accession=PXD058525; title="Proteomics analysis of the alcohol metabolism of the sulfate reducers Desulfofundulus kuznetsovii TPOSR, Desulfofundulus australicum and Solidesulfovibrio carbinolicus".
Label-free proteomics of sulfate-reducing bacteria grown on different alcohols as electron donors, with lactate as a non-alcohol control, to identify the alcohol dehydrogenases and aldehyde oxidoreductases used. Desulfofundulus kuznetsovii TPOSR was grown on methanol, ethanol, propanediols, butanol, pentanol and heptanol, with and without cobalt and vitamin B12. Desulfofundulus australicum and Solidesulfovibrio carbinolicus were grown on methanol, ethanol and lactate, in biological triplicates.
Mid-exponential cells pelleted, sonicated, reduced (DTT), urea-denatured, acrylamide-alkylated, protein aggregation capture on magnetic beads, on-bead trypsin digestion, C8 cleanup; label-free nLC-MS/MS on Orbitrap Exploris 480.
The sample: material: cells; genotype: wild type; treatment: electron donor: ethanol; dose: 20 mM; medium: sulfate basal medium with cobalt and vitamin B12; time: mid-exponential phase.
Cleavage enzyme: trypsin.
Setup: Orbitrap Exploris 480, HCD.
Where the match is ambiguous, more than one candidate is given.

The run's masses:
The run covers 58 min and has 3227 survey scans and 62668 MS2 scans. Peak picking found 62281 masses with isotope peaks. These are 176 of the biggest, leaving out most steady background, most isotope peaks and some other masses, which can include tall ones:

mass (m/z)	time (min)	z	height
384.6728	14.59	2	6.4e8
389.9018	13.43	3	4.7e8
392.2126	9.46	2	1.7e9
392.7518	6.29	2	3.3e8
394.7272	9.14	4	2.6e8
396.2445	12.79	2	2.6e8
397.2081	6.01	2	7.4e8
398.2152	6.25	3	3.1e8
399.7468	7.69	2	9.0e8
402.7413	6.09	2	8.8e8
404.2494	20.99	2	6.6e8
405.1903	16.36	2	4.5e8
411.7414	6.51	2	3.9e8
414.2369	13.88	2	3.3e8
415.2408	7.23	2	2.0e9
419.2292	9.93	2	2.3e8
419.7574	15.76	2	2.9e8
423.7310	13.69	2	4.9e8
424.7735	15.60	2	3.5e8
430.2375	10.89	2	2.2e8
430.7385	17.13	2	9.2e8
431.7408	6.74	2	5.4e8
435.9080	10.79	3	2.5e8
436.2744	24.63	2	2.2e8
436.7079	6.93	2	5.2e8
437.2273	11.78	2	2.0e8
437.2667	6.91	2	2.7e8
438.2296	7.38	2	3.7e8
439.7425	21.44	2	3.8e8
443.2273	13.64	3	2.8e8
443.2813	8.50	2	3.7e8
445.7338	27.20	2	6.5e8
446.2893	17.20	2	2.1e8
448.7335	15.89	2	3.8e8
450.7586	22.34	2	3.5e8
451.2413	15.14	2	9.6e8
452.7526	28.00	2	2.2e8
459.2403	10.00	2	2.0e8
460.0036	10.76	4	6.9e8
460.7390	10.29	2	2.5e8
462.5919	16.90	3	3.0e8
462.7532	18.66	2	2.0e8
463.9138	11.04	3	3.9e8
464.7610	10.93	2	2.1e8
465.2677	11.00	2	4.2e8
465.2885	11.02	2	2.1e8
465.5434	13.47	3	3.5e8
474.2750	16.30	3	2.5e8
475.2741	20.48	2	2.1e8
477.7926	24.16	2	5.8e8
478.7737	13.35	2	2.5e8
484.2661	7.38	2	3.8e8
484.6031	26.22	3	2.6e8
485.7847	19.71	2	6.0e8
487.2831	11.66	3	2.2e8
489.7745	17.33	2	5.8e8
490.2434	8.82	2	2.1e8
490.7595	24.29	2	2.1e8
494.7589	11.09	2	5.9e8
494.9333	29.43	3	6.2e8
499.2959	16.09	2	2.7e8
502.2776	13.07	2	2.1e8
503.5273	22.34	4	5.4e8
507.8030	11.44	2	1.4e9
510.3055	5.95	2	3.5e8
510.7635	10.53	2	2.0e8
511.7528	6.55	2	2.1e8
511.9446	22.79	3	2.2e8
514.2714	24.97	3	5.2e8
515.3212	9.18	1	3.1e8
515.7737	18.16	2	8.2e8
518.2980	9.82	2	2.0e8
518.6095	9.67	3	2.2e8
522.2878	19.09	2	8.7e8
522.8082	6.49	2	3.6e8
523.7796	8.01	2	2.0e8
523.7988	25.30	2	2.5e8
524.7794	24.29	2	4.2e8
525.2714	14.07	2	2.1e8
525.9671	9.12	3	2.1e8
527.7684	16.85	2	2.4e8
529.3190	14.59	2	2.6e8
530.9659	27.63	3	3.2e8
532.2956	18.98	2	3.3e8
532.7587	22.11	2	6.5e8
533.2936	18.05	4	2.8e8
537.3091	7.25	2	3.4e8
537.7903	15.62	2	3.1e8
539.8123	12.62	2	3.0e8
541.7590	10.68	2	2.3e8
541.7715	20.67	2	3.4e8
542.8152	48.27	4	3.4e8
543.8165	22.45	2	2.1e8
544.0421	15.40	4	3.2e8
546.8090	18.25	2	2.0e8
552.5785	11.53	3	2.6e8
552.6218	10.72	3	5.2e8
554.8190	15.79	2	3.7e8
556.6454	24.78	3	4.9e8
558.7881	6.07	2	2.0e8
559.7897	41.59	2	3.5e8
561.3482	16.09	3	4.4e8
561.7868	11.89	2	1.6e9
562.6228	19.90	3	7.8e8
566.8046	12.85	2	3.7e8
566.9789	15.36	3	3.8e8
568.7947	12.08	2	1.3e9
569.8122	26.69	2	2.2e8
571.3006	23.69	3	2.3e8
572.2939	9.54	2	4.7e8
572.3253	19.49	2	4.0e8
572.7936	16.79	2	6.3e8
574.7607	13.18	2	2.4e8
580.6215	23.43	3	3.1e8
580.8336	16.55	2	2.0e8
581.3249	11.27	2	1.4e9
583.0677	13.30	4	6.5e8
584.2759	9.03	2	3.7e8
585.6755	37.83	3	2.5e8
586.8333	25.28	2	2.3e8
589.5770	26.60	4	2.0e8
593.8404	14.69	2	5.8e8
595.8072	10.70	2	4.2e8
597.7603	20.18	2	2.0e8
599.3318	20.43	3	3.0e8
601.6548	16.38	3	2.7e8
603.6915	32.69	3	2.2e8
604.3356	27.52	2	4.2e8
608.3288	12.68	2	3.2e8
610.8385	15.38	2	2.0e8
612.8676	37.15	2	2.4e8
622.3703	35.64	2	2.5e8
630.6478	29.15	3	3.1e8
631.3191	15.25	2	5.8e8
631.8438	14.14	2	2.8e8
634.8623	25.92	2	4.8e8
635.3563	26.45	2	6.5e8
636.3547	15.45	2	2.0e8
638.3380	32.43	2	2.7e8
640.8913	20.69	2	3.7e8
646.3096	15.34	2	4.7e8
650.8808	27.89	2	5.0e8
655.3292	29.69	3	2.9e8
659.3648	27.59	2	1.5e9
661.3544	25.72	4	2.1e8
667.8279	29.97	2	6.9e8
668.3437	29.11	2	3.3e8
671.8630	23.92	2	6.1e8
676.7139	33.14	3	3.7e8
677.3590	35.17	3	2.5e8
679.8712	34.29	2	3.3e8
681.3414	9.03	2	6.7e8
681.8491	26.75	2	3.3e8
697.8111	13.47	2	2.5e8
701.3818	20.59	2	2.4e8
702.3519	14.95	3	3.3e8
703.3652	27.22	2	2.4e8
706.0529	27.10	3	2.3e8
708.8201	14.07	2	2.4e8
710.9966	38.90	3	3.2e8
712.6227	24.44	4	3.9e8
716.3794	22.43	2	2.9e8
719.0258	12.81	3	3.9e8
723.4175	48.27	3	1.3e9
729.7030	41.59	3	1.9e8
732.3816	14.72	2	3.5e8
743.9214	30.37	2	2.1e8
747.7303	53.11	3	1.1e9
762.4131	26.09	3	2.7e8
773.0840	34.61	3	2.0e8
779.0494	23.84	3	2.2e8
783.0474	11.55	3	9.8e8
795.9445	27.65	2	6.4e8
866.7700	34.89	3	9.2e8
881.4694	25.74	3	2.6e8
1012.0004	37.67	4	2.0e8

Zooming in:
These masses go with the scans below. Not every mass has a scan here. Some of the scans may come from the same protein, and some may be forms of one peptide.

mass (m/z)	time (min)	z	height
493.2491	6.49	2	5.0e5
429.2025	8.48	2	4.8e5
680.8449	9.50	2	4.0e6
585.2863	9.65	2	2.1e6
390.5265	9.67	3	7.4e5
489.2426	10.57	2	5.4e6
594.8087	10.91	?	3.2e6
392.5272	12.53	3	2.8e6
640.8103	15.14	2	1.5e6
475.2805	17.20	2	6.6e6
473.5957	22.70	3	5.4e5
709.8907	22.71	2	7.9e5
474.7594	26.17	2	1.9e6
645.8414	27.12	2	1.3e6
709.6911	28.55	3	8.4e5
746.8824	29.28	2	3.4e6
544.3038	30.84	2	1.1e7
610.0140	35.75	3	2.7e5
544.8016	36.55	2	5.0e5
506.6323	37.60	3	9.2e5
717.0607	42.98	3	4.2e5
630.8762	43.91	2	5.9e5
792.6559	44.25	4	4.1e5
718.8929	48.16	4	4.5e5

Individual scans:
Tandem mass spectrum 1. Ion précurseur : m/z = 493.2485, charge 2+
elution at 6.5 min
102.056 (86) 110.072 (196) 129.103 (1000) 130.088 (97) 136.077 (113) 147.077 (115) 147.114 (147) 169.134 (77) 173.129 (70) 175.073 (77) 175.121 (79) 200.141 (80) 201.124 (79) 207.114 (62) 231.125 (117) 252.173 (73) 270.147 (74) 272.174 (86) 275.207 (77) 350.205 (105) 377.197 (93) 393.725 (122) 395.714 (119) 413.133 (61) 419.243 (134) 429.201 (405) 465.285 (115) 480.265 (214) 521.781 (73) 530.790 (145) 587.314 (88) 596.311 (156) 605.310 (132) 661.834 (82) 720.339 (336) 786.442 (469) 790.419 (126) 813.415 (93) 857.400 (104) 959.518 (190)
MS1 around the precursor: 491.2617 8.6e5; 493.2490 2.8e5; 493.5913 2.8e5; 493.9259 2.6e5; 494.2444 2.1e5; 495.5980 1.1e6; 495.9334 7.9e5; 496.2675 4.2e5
Rank 1: KHDADFPR
P(correct): 99%
Identified fragments:
110.072 → imm. H
175.121 → y1
272.174 → y2
419.243 → y3
429.201 → y7++
605.310 → y5
720.339 → y6
857.400 → y7

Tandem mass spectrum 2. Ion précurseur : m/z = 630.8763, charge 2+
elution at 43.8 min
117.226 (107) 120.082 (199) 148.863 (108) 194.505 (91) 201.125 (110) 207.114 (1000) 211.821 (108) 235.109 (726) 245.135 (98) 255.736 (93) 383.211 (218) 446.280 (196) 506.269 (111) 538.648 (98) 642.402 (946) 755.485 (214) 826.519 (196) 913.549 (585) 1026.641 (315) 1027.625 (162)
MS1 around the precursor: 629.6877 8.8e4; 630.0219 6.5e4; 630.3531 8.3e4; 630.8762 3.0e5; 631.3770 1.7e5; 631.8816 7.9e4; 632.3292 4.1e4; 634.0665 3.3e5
Rank 1: SFLSAIPVWIK
P(correct): 99%
Identified fragments:
120.082 → imm. F
201.125 → int LS
207.114 → a2
235.109 → b2
383.211 → int PVW
446.280 → y3
506.269 → b5
642.402 → y5
755.485 → y6
826.519 → y7
913.549 → y8
1026.641 → y9

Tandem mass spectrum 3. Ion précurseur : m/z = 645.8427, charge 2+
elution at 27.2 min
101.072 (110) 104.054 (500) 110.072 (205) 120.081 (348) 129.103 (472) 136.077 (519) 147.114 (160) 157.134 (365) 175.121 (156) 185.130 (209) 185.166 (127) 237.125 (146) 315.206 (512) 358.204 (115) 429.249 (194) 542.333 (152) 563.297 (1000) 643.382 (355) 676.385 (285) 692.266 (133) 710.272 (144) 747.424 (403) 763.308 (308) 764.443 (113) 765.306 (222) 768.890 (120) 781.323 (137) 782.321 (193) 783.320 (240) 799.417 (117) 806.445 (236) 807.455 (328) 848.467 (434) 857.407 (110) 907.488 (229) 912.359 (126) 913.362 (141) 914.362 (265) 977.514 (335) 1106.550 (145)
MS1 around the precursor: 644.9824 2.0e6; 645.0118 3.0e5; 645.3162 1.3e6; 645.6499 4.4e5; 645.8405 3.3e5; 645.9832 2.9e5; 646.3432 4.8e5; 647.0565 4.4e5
Rank 1: ALEETALPFSGR
P(correct): 99%
Identified fragments:
120.081 → imm. F
157.134 → a2
175.121 → y1
185.130 → b2
563.297 → y5
676.385 → y6
747.424 → y7
848.467 → y8
977.514 → y9
1106.550 → y10

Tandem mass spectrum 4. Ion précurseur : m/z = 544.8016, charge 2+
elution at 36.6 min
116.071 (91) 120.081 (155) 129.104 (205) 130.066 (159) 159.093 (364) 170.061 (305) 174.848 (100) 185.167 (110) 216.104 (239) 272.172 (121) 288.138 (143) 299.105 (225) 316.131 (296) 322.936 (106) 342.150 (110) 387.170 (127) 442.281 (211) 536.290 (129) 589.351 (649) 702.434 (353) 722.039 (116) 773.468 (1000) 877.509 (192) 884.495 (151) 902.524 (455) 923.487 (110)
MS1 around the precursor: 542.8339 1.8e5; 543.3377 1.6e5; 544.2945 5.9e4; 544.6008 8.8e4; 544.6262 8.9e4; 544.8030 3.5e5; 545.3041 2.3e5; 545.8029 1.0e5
Rank 1: WEALFGLPR
P(correct): 99%
Identified fragments:
120.081 → imm. F
159.093 → imm. W
272.172 → y2
288.138 → a2
316.131 → b2
387.170 → b3
442.281 → y4
536.290 → precursor-NH3++
589.351 → y5
702.434 → y6
773.468 → y7
884.495 → y8-H2O
902.524 → y8

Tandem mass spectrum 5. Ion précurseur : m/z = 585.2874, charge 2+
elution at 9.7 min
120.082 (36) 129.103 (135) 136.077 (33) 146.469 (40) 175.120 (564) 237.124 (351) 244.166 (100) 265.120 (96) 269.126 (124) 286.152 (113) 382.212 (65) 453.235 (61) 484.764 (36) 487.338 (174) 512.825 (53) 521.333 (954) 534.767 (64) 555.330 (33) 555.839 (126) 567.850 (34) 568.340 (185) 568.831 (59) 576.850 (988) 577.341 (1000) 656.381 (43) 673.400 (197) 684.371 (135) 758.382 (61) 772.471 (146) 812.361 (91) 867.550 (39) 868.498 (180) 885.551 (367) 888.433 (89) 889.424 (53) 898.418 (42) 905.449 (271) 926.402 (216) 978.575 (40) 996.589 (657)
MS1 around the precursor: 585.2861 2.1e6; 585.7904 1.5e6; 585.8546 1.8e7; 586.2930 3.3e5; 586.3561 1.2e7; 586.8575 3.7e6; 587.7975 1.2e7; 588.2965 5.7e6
Rank 1: TYFERDNPK
P(correct): 99%
Identified fragments:
120.082 → imm. F
129.103 → y1-H2O
136.077 → imm. Y
237.124 → y4++
244.166 → y2
265.120 → b2
453.235 → y7++
534.767 → y8++
758.382 → y6
812.361 → b6
888.433 → y7-NH3
905.449 → y7
926.402 → b7
Probably co-isolated: ERLVGEIAKR (2+), giving y1 175.120, b2 286.152, y4 487.338, b5 555.330, y6 673.400, b6 684.371, y7 772.471, b8 868.498, y8 885.551, b9 996.589

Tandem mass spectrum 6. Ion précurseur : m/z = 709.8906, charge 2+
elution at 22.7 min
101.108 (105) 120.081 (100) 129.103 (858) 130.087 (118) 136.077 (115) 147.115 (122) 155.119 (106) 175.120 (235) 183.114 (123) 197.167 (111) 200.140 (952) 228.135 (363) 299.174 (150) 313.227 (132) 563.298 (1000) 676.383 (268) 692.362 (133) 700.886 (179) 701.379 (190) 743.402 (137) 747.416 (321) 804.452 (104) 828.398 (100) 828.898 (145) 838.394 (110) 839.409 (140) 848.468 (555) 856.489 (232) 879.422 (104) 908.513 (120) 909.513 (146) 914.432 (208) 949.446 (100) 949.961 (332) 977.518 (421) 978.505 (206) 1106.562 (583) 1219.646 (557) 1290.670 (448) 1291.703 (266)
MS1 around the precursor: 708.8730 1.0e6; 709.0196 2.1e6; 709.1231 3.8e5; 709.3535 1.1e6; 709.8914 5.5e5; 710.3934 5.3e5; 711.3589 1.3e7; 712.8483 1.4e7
Relative to scan 3, this peptide measures about 128.10 Da heavier. The peaks in common include that scan's y1, y5, y6, y7, y8, y9 and y10. Moved by the same mass: scan 3's b2 to 313.227 (b3 here).
Rank 1: KALEETALPFSGR
P(correct): 99%
Identified fragments:
101.108 → a1
120.081 → imm. F
175.120 → y1
183.114 → b2-NH3
200.140 → b2
313.227 → b3
563.298 → y5
676.383 → y6
700.886 → precursor-H2O++
701.379 → precursor-NH3++
743.402 → b7
747.416 → y7
848.468 → y8
856.489 → b8
977.518 → y9
1106.562 → y10
1219.646 → y11
1290.670 → y12

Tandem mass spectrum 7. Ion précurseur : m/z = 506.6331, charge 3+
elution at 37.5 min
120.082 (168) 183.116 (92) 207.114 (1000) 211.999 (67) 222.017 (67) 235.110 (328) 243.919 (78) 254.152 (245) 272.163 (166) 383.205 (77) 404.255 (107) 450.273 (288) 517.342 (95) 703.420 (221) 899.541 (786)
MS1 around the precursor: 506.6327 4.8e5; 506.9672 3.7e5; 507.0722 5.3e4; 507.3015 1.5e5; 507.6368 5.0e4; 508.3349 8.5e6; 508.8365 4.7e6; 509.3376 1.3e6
Against scan 2, this peptide measures about 257.14 Da heavier. Recurring here: scan 2's b2. Shifted by that mass: that scan's y3 to 703.420 (y5 here), y5 to 899.541 (y7 here).
Rank 1: SFLSAIPVWIKEK
P(correct): 90%
Identified fragments:
120.082 → imm. F
207.114 → a2
235.110 → b2
254.152 → int LSA-H2O
272.163 → int LSA
404.255 → y3
450.273 → y7++
517.342 → y4
703.420 → y5
899.541 → y7

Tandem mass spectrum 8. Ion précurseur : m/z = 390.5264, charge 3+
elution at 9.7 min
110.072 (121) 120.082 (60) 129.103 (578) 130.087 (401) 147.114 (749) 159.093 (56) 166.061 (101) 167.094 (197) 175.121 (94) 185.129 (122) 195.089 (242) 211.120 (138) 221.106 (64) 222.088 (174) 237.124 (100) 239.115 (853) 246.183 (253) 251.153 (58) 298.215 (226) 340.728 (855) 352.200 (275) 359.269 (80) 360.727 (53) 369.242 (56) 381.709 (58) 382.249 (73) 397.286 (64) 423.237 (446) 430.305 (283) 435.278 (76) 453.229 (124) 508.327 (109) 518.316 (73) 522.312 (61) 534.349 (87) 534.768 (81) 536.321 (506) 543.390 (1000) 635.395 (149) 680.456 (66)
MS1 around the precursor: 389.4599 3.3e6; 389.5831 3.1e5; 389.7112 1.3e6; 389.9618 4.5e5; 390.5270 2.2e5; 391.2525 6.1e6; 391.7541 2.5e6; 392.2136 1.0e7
The same neutral mass as scan 5, at another charge and at about the same time. Shared peaks include that scan's y4++, y7++ and y8++.
Rank 1: TYFERDNPK
P(correct): 95%
Identified fragments:
120.082 → imm. F
129.103 → y1-H2O
130.087 → y1-NH3
147.114 → y1
237.124 → y4++
453.229 → y7++
534.768 → y8++
Probably co-isolated: THIALVK (2+), giving b2 239.115, y2 246.183, b3 352.200, b4 423.237, y4 430.305, b5 536.321, y5 543.390

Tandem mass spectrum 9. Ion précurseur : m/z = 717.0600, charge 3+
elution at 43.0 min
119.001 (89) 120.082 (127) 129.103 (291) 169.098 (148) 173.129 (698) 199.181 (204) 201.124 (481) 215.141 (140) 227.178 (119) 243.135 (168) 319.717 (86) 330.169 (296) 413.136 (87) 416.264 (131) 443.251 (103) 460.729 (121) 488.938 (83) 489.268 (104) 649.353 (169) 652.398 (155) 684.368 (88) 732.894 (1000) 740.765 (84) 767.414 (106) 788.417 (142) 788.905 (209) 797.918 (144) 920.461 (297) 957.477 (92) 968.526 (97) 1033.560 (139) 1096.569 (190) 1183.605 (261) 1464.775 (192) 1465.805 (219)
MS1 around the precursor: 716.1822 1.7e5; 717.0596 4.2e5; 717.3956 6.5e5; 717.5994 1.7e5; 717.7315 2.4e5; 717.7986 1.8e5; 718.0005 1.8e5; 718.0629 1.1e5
Rank 1: TVELLEPALSETVDHVLAGR
P(correct): 99%
Identified fragments:
169.098 → int PA
173.129 → a2
199.181 → int LL-CO
201.124 → b2
215.141 → int EL-CO
227.178 → int LL
243.135 → int EL
330.169 → b3
416.264 → y4
443.251 → b4
652.398 → y6
684.368 → y13++
732.894 → y14++
767.414 → y7
788.417 → y15-H2O++
788.905 → y15-NH3++
1096.569 → y10
1183.605 → y11
1464.775 → y14

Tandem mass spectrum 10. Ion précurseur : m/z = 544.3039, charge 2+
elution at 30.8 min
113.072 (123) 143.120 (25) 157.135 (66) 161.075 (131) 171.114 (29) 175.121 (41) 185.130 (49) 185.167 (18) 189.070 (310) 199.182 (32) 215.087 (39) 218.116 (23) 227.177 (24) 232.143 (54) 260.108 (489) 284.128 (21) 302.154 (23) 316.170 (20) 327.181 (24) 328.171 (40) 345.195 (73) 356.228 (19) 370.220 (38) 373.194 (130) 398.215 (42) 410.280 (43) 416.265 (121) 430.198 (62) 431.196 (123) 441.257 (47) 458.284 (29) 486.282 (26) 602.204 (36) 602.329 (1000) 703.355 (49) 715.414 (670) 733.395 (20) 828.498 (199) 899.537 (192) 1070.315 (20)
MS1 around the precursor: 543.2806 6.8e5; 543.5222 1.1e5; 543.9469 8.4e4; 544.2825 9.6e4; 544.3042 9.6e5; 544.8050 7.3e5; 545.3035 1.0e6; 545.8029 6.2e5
Rank 1: GMALLGEALGR
P(correct): 99%
Identified fragments:
143.120 → int LG-CO
157.135 → int AL-CO
161.075 → a2
171.114 → int LG
175.121 → y1
185.130 → int AL
189.070 → b2
199.182 → int LL-CO
227.177 → int LL
232.143 → y2
260.108 → b3
316.170 → int MAL
345.195 → a4
373.194 → b4
416.265 → y4
458.284 → a5
486.282 → b5
602.329 → y6
715.414 → y7
828.498 → y8
899.537 → y9

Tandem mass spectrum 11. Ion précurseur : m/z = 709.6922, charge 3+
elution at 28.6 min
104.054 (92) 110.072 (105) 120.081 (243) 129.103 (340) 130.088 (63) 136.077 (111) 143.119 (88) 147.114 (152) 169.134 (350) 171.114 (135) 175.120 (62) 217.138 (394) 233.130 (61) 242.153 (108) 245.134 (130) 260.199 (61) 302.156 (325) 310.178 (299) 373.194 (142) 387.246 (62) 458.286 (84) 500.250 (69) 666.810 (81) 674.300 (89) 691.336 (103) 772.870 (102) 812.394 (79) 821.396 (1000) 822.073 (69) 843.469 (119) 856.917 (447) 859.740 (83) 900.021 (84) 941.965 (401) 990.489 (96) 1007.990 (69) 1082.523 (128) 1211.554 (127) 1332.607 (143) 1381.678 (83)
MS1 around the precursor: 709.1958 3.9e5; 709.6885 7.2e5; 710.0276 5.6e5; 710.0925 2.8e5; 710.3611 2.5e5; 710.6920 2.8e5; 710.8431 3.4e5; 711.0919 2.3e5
Rank 1: LMGLAPYGIEGSERVEDYK
P(correct): 99%
Identified fragments:
104.054 → imm. M
129.103 → y1-H2O
130.088 → y1-NH3
136.077 → imm. Y
143.119 → int GL-CO
147.114 → y1
171.114 → int GL
217.138 → a2
242.153 → int GLA
245.134 → b2
302.156 → b3
310.178 → y2
373.194 → int MGLA
500.250 → int RVED
691.336 → y12++
772.870 → y13++
812.394 → y14-H2O++
821.396 → y14++
856.917 → y15++
941.965 → y17++
1082.523 → y9
1211.554 → y10
1381.678 → y12

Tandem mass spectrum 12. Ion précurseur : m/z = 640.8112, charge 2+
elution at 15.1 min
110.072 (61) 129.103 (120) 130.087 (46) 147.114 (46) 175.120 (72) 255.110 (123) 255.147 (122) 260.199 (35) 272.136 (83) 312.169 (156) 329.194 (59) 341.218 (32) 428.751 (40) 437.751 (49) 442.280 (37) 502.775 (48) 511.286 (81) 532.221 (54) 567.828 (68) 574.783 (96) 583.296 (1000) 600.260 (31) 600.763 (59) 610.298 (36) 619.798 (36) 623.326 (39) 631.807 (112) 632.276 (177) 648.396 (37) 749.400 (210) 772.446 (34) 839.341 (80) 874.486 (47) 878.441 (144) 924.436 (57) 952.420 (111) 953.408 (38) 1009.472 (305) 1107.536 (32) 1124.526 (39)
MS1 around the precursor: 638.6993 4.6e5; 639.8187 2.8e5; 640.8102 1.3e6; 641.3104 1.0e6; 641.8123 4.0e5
Rank 1: DRMEGSYLGPR
P(correct): 99%
Identified fragments:
175.120 → y1
255.110 → b2-NH3
255.147 → y2-NH3
272.136 → b2
312.169 → y3-NH3
329.194 → y3
442.280 → y4
532.221 → b4
574.783 → y10-NH3++
583.296 → y10++
631.807 → precursor-H2O++
749.400 → y7
839.341 → b7
878.441 → y8
952.420 → b8
1009.472 → y9

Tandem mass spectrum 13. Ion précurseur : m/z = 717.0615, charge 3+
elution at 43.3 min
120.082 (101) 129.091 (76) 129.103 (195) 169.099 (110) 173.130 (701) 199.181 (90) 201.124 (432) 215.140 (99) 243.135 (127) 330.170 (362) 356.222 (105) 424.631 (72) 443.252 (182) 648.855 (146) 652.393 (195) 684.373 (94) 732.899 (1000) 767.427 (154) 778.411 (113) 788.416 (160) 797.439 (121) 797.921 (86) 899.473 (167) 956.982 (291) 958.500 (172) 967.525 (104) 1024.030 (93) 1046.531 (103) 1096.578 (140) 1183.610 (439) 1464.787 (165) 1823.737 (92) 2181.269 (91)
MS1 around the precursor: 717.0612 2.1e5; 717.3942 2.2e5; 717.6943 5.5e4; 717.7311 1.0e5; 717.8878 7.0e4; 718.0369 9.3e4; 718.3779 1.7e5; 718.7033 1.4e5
The same precursor as scan 9 and at about the same time. Recurring here: scan 9's b4, y6, y7, y10, y11, y13++, y14 and y14++.
Rank 1: TVELLEPALSETVDHVLAGR
P(correct): 99%
Identified fragments:
169.099 → int PA
173.130 → a2
201.124 → b2
215.140 → int EL-CO
243.135 → int EL
330.170 → b3
356.222 → int ELL
443.252 → b4
648.855 → y12++
652.393 → y6
684.373 → y13++
732.899 → y14++
767.427 → y7
788.416 → y15-H2O++
967.525 → y9
1096.578 → y10
1183.610 → y11
1464.787 → y14

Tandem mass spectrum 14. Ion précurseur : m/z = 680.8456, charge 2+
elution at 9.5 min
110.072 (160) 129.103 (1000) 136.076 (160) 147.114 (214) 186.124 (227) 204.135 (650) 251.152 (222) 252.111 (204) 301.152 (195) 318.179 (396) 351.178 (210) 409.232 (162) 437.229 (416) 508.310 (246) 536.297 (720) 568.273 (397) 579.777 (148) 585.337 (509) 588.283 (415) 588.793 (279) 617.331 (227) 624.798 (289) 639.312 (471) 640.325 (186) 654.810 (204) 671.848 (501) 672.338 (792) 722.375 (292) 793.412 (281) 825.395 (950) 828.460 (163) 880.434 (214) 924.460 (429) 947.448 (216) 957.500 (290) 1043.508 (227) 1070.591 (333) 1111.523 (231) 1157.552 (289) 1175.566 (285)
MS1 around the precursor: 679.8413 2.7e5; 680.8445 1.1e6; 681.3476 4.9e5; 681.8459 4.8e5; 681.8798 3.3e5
Rank 1: GKGGHVWASYNGK
P(correct): 99%
Identified fragments:
110.072 → imm. H
129.103 → y1-H2O
136.076 → imm. Y
147.114 → y1
186.124 → b2
204.135 → y2
252.111 → int GGH
301.152 → y3-NH3
318.179 → y3
351.178 → int GGHV
409.232 → a5
437.229 → b5
536.297 → b6
568.273 → y5
579.777 → y11-NH3++
588.283 → y11++
639.312 → y6
722.375 → b7
793.412 → b8
825.395 → y7
880.434 → b9
924.460 → y8
1043.508 → b10
1157.552 → b11
1175.566 → y11
Probably co-isolated: KYIEKDPALER (2+), giving y5 585.337, y7 828.460, y8 957.500, y9 1070.591

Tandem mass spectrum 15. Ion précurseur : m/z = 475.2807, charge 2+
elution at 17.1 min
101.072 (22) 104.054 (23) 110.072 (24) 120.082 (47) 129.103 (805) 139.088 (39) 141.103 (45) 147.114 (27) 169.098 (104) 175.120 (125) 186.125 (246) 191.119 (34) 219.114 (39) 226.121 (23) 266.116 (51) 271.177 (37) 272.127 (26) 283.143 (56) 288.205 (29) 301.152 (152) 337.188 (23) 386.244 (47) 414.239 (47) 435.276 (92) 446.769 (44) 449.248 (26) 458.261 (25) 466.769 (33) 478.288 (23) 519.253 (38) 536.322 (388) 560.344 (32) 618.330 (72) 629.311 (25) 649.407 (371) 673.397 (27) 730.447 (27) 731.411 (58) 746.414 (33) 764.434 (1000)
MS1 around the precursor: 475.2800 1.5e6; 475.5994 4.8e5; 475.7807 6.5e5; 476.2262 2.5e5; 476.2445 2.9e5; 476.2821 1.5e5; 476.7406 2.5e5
Rank 1: GKDITFLR
P(correct): 99%
Identified fragments:
120.082 → imm. F
169.098 → b2-NH3
175.120 → y1
186.125 → b2
271.177 → y2-NH3
283.143 → b3-H2O
288.205 → y2
301.152 → b3
386.244 → a4
414.239 → b4
435.276 → y3
446.769 → y7++
458.261 → int KDIT
466.769 → precursor-NH3++
536.322 → y4
649.407 → y5
764.434 → y6

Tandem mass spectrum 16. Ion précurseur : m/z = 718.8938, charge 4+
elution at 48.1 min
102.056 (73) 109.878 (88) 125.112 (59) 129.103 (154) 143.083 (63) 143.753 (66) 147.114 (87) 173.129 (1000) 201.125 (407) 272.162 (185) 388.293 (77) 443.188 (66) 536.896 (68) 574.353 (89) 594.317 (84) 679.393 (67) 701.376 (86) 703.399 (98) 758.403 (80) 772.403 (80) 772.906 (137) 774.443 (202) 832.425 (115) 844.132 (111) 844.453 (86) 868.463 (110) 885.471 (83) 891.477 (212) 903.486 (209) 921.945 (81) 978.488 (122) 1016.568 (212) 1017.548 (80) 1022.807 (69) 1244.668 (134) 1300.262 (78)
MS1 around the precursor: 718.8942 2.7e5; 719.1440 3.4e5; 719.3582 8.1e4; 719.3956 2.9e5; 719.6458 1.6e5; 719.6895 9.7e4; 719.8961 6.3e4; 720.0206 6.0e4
Rank 1: SLAAGQDAGFKVLAGEIDILEAEADKIK
P(correct): 90%
Identified fragments:
102.056 → imm. E
129.103 → y1-H2O
143.083 → int AA
147.114 → y1
173.129 → a2
201.125 → b2
272.162 → b3
388.293 → y3
574.353 → y5
679.393 → y12++
703.399 → y6
758.403 → b16++
772.403 → y14++
772.906 → y14++ M+1
774.443 → y7
844.132 → y24+++
885.471 → y8-H2O
891.477 → y26+++
903.486 → y8
1016.568 → y9
1244.668 → y11

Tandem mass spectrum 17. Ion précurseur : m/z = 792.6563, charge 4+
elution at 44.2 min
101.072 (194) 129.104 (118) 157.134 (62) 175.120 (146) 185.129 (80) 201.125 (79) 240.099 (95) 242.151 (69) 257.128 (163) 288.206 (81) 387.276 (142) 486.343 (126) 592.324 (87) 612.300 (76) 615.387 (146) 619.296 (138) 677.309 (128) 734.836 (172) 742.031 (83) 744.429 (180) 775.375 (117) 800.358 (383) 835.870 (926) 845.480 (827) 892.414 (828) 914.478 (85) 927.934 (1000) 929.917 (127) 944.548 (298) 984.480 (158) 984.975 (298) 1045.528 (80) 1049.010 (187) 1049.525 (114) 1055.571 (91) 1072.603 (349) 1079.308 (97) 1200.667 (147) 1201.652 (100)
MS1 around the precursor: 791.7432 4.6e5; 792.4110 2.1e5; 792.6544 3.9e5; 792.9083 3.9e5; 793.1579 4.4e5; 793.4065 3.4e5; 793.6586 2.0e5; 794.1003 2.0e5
Rank 1: RAAETELGQEHMDMALAIQQVTEEVVLR
P(correct): 99%
Identified fragments:
101.072 → imm. Q
157.134 → int AL-CO
175.120 → y1
185.129 → int AL
201.125 → int VT
242.151 → int IQ
257.128 → int QQ
288.206 → y2
387.276 → y3
486.343 → y4
592.324 → y10-NH3++
615.387 → y5
677.309 → b12++
734.836 → b13++
742.031 → b20+++
744.429 → y6
800.358 → b14++
835.870 → b15++
845.480 → y7
892.414 → b16++
927.934 → b17++
944.548 → y8
984.480 → b18++
984.975 → b18++ M+1
1055.571 → y9-NH3
1072.603 → y9
1200.667 → y10

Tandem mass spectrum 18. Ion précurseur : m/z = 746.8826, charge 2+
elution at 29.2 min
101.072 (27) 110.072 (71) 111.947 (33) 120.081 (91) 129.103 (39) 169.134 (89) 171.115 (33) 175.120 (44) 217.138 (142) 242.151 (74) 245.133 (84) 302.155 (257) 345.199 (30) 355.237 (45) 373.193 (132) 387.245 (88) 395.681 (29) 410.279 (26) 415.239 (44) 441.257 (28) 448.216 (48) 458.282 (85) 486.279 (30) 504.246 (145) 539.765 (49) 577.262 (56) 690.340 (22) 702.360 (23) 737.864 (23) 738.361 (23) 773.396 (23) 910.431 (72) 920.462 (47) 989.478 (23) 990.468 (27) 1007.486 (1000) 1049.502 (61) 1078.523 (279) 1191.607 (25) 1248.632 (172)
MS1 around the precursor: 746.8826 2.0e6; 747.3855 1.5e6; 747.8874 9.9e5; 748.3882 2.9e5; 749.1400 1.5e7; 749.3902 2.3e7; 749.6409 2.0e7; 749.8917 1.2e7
Compared with scan 11, this peptide measures about 634.30 Da lighter. Recurring here: that scan's b2 and b3. Shifted by that mass, divided by the ion's charge: that scan's y9 to 448.216 (y4 here), y10 to 577.262 (y5 here), y14++ to 504.246 (y9++ here), y15++ to 539.765 (y10++ here).
Rank 1: LMGLAPYGIEGSER
P(correct): 99%
Identified fragments:
171.115 → int GL
175.120 → y1
217.138 → a2
242.151 → int GLA
245.133 → b2
302.155 → b3
373.193 → int MGLA
387.245 → a4
415.239 → b4
448.216 → y4
458.282 → a5
486.279 → b5
504.246 → y9++
539.765 → y10++
577.262 → y5
690.340 → y6
738.361 → precursor-NH3++
910.431 → y8
989.478 → y9-H2O
1007.486 → y9
1078.523 → y10
1191.607 → y11
1248.632 → y12

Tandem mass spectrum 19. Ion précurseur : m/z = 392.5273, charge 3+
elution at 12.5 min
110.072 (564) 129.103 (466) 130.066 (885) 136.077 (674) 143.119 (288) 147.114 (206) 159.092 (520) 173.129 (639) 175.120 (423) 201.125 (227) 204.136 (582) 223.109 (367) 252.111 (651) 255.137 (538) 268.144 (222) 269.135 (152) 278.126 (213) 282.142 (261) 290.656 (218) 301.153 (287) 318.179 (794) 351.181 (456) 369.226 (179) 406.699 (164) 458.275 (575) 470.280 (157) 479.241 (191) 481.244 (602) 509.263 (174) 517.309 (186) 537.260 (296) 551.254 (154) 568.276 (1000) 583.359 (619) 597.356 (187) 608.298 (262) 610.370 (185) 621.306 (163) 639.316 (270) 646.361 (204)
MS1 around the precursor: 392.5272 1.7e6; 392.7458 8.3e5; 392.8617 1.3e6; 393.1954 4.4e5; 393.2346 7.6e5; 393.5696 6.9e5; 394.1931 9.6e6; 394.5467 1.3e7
Compared with scan 14, the neutral mass is about 185.12 Da lighter. The peaks in common include scan 14's y1, y2, y3, y5 and y6. Shifted by that mass: that scan's b5 to 252.111 (b3 here), b6 to 351.181 (b4 here), b7 to 537.260 (b5 here), b8 to 608.298 (b6 here).
Rank 1: GGHVWASYNGK
P(correct): 99%
Identified fragments:
110.072 → imm. H
129.103 → y1-H2O
136.077 → imm. Y
147.114 → y1
159.092 → imm. W
204.136 → y2
252.111 → b3
269.135 → b5++
301.153 → y3-NH3
318.179 → y3
351.181 → b4
481.244 → y4
509.263 → a5
537.260 → b5
551.254 → y5-NH3
568.276 → y5
608.298 → b6
621.306 → y6-H2O
639.316 → y6

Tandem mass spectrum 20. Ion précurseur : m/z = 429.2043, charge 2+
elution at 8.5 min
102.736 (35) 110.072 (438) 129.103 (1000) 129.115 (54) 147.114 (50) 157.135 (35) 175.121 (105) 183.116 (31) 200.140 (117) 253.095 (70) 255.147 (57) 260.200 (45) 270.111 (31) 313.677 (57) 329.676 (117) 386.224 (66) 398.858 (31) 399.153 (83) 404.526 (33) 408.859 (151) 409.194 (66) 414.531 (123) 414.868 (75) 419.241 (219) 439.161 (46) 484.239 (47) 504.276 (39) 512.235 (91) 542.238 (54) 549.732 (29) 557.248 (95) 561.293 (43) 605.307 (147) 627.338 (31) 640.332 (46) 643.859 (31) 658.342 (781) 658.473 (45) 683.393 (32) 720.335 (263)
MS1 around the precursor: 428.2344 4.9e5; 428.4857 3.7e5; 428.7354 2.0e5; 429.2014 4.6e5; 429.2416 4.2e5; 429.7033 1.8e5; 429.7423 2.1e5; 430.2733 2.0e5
Relative to scan 1, this peptide measures about 128.09 Da lighter. Recurring here: scan 1's y1, y3, y5 and y6.
Rank 1: HDADFPR
P(correct): 90%
Identified fragments:
110.072 → imm. H
129.115 → imm. R
175.121 → y1
253.095 → b2
255.147 → y2-NH3
419.241 → y3
439.161 → b4
605.307 → y5
720.335 → y6

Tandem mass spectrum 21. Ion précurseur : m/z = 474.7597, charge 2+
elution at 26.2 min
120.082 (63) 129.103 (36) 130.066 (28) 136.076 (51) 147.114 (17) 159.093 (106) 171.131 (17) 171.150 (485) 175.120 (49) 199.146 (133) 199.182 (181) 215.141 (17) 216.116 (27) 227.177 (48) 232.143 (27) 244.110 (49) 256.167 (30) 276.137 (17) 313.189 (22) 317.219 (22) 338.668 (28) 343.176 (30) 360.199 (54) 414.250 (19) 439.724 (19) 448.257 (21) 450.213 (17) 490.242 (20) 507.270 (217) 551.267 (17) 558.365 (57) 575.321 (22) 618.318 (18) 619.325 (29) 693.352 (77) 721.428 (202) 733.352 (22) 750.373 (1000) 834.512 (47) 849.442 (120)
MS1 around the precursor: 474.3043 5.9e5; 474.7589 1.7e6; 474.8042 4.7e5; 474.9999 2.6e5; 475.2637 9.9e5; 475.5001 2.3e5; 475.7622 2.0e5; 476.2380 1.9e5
Rank 1: VVGWFQGR
P(correct): 99%
Identified fragments:
120.082 → imm. F
159.093 → imm. W
171.150 → a2
175.120 → y1
199.146 → b2
216.116 → int GW-CO
232.143 → y2
244.110 → int GW
256.167 → b3
276.137 → int FQ
338.668 → y5-NH3++
343.176 → y3-NH3
360.199 → y3
490.242 → y4-NH3
507.270 → y4
693.352 → y5
733.352 → y6-NH3
750.373 → y6
849.442 → y7

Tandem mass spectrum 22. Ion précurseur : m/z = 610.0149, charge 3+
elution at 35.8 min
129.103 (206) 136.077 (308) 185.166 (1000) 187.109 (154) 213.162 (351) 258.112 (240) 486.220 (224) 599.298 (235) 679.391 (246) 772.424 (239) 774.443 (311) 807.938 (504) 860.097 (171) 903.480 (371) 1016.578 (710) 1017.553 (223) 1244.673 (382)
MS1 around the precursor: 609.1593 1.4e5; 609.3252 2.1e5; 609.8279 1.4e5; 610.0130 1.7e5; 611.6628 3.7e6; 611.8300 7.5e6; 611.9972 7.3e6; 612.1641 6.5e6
Rank 1: VLAGEIDILEAEADKIK as its M+1 isotope
P(correct): 90%
Identified fragments:
129.103 → y1-H2O
185.166 → a2
213.162 → b2
258.112 → int AGE
679.391 → y12++
772.424 → y14++
774.443 → y7
807.938 → y15++
903.480 → y8
1016.578 → y9
1244.673 → y11

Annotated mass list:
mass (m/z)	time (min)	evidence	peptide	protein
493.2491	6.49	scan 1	KHDADFPR	Carbamoyltransferase (A0A4P6HG22)
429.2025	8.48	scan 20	HDADFPR	Carbamoyltransferase (A0A4P6HG22)
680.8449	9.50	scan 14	GKGGHVWASYNGK	mRNA interferase (A0A4V0YRG0)
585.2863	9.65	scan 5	TYFERDNPK	Tfp pilus assembly protein PilF (A0A4P6HQM7)
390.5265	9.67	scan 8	TYFERDNPK	Tfp pilus assembly protein PilF (A0A4P6HQM7)
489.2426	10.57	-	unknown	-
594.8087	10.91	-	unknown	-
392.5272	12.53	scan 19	GGHVWASYNGK	mRNA interferase (A0A4V0YRG0)
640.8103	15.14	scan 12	DRMEGSYLGPR	Carbamoyltransferase (A0A4P6HG22)
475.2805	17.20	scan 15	GKDITFLR	Carbamoyltransferase (A0A4P6HG22)
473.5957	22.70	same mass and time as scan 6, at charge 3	KALEETALPFSGR	Tfp pilus assembly protein PilF (A0A4P6HQM7)
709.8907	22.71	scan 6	KALEETALPFSGR	Tfp pilus assembly protein PilF (A0A4P6HQM7)
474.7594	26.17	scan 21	VVGWFQGR	Carbamoyltransferase (A0A4P6HG22)
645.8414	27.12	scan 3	ALEETALPFSGR	Tfp pilus assembly protein PilF (A0A4P6HQM7)
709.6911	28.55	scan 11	LMGLAPYGIEGSERVEDYK	Carbamoyltransferase (A0A4P6HG22)
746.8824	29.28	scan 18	LMGLAPYGIEGSER	Carbamoyltransferase (A0A4P6HG22)
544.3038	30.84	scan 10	GMALLGEALGR	DUF47 domain-containing protein (A0A4P6HP62)
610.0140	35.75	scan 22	VLAGEIDILEAEADKIK as its M+1 isotope	DUF47 domain-containing protein (A0A4P6HP62)
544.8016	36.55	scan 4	WEALFGLPR	Carbamoyltransferase (A0A4P6HG22)
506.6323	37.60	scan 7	SFLSAIPVWIKEK	Carbamoyltransferase (A0A4P6HG22)
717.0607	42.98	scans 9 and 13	TVELLEPALSETVDHVLAGR	DUF47 domain-containing protein (A0A4P6HP62)
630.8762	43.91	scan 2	SFLSAIPVWIK	Carbamoyltransferase (A0A4P6HG22)
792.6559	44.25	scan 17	RAAETELGQEHMDMALAIQQVTEEVVLR	Carbamoyltransferase (A0A4P6HG22)
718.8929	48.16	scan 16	SLAAGQDAGFKVLAGEIDILEAEADKIK	DUF47 domain-containing protein (A0A4P6HP62)

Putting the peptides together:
- Scans 1, 2, 4, 7, 11, 12, 15, 17, 18, 20 and 21: 11 peptides of Carbamoyltransferase (C3Y92_00980, A0A4P6HG22, Solidesulfovibrio carbinolicus). These scans cover residues 38-45, 92-104, 168-175, 205-223, 260-296, 372-382 and 421-428 of its 621 residues.
- Scans 3, 5, 6 and 8: 3 peptides of Tfp pilus assembly protein PilF (C3Y92_18375, A0A4P6HQM7, Solidesulfovibrio carbinolicus). These scans cover residues 216-224 and 253-265 of its 271 residues.
- Scans 9, 10, 13, 16 and 22: 4 peptides of DUF47 domain-containing protein (C3Y92_18225, A0A4P6HP62, Solidesulfovibrio carbinolicus). These scans cover residues 30-68 and 134-153 of its 224 residues.
- Scans 14 and 19: 2 peptides of mRNA interferase (C3Y92_20565, A0A4V0YRG0, Solidesulfovibrio carbinolicus). These scans cover residues 22-34 of its 73 residues.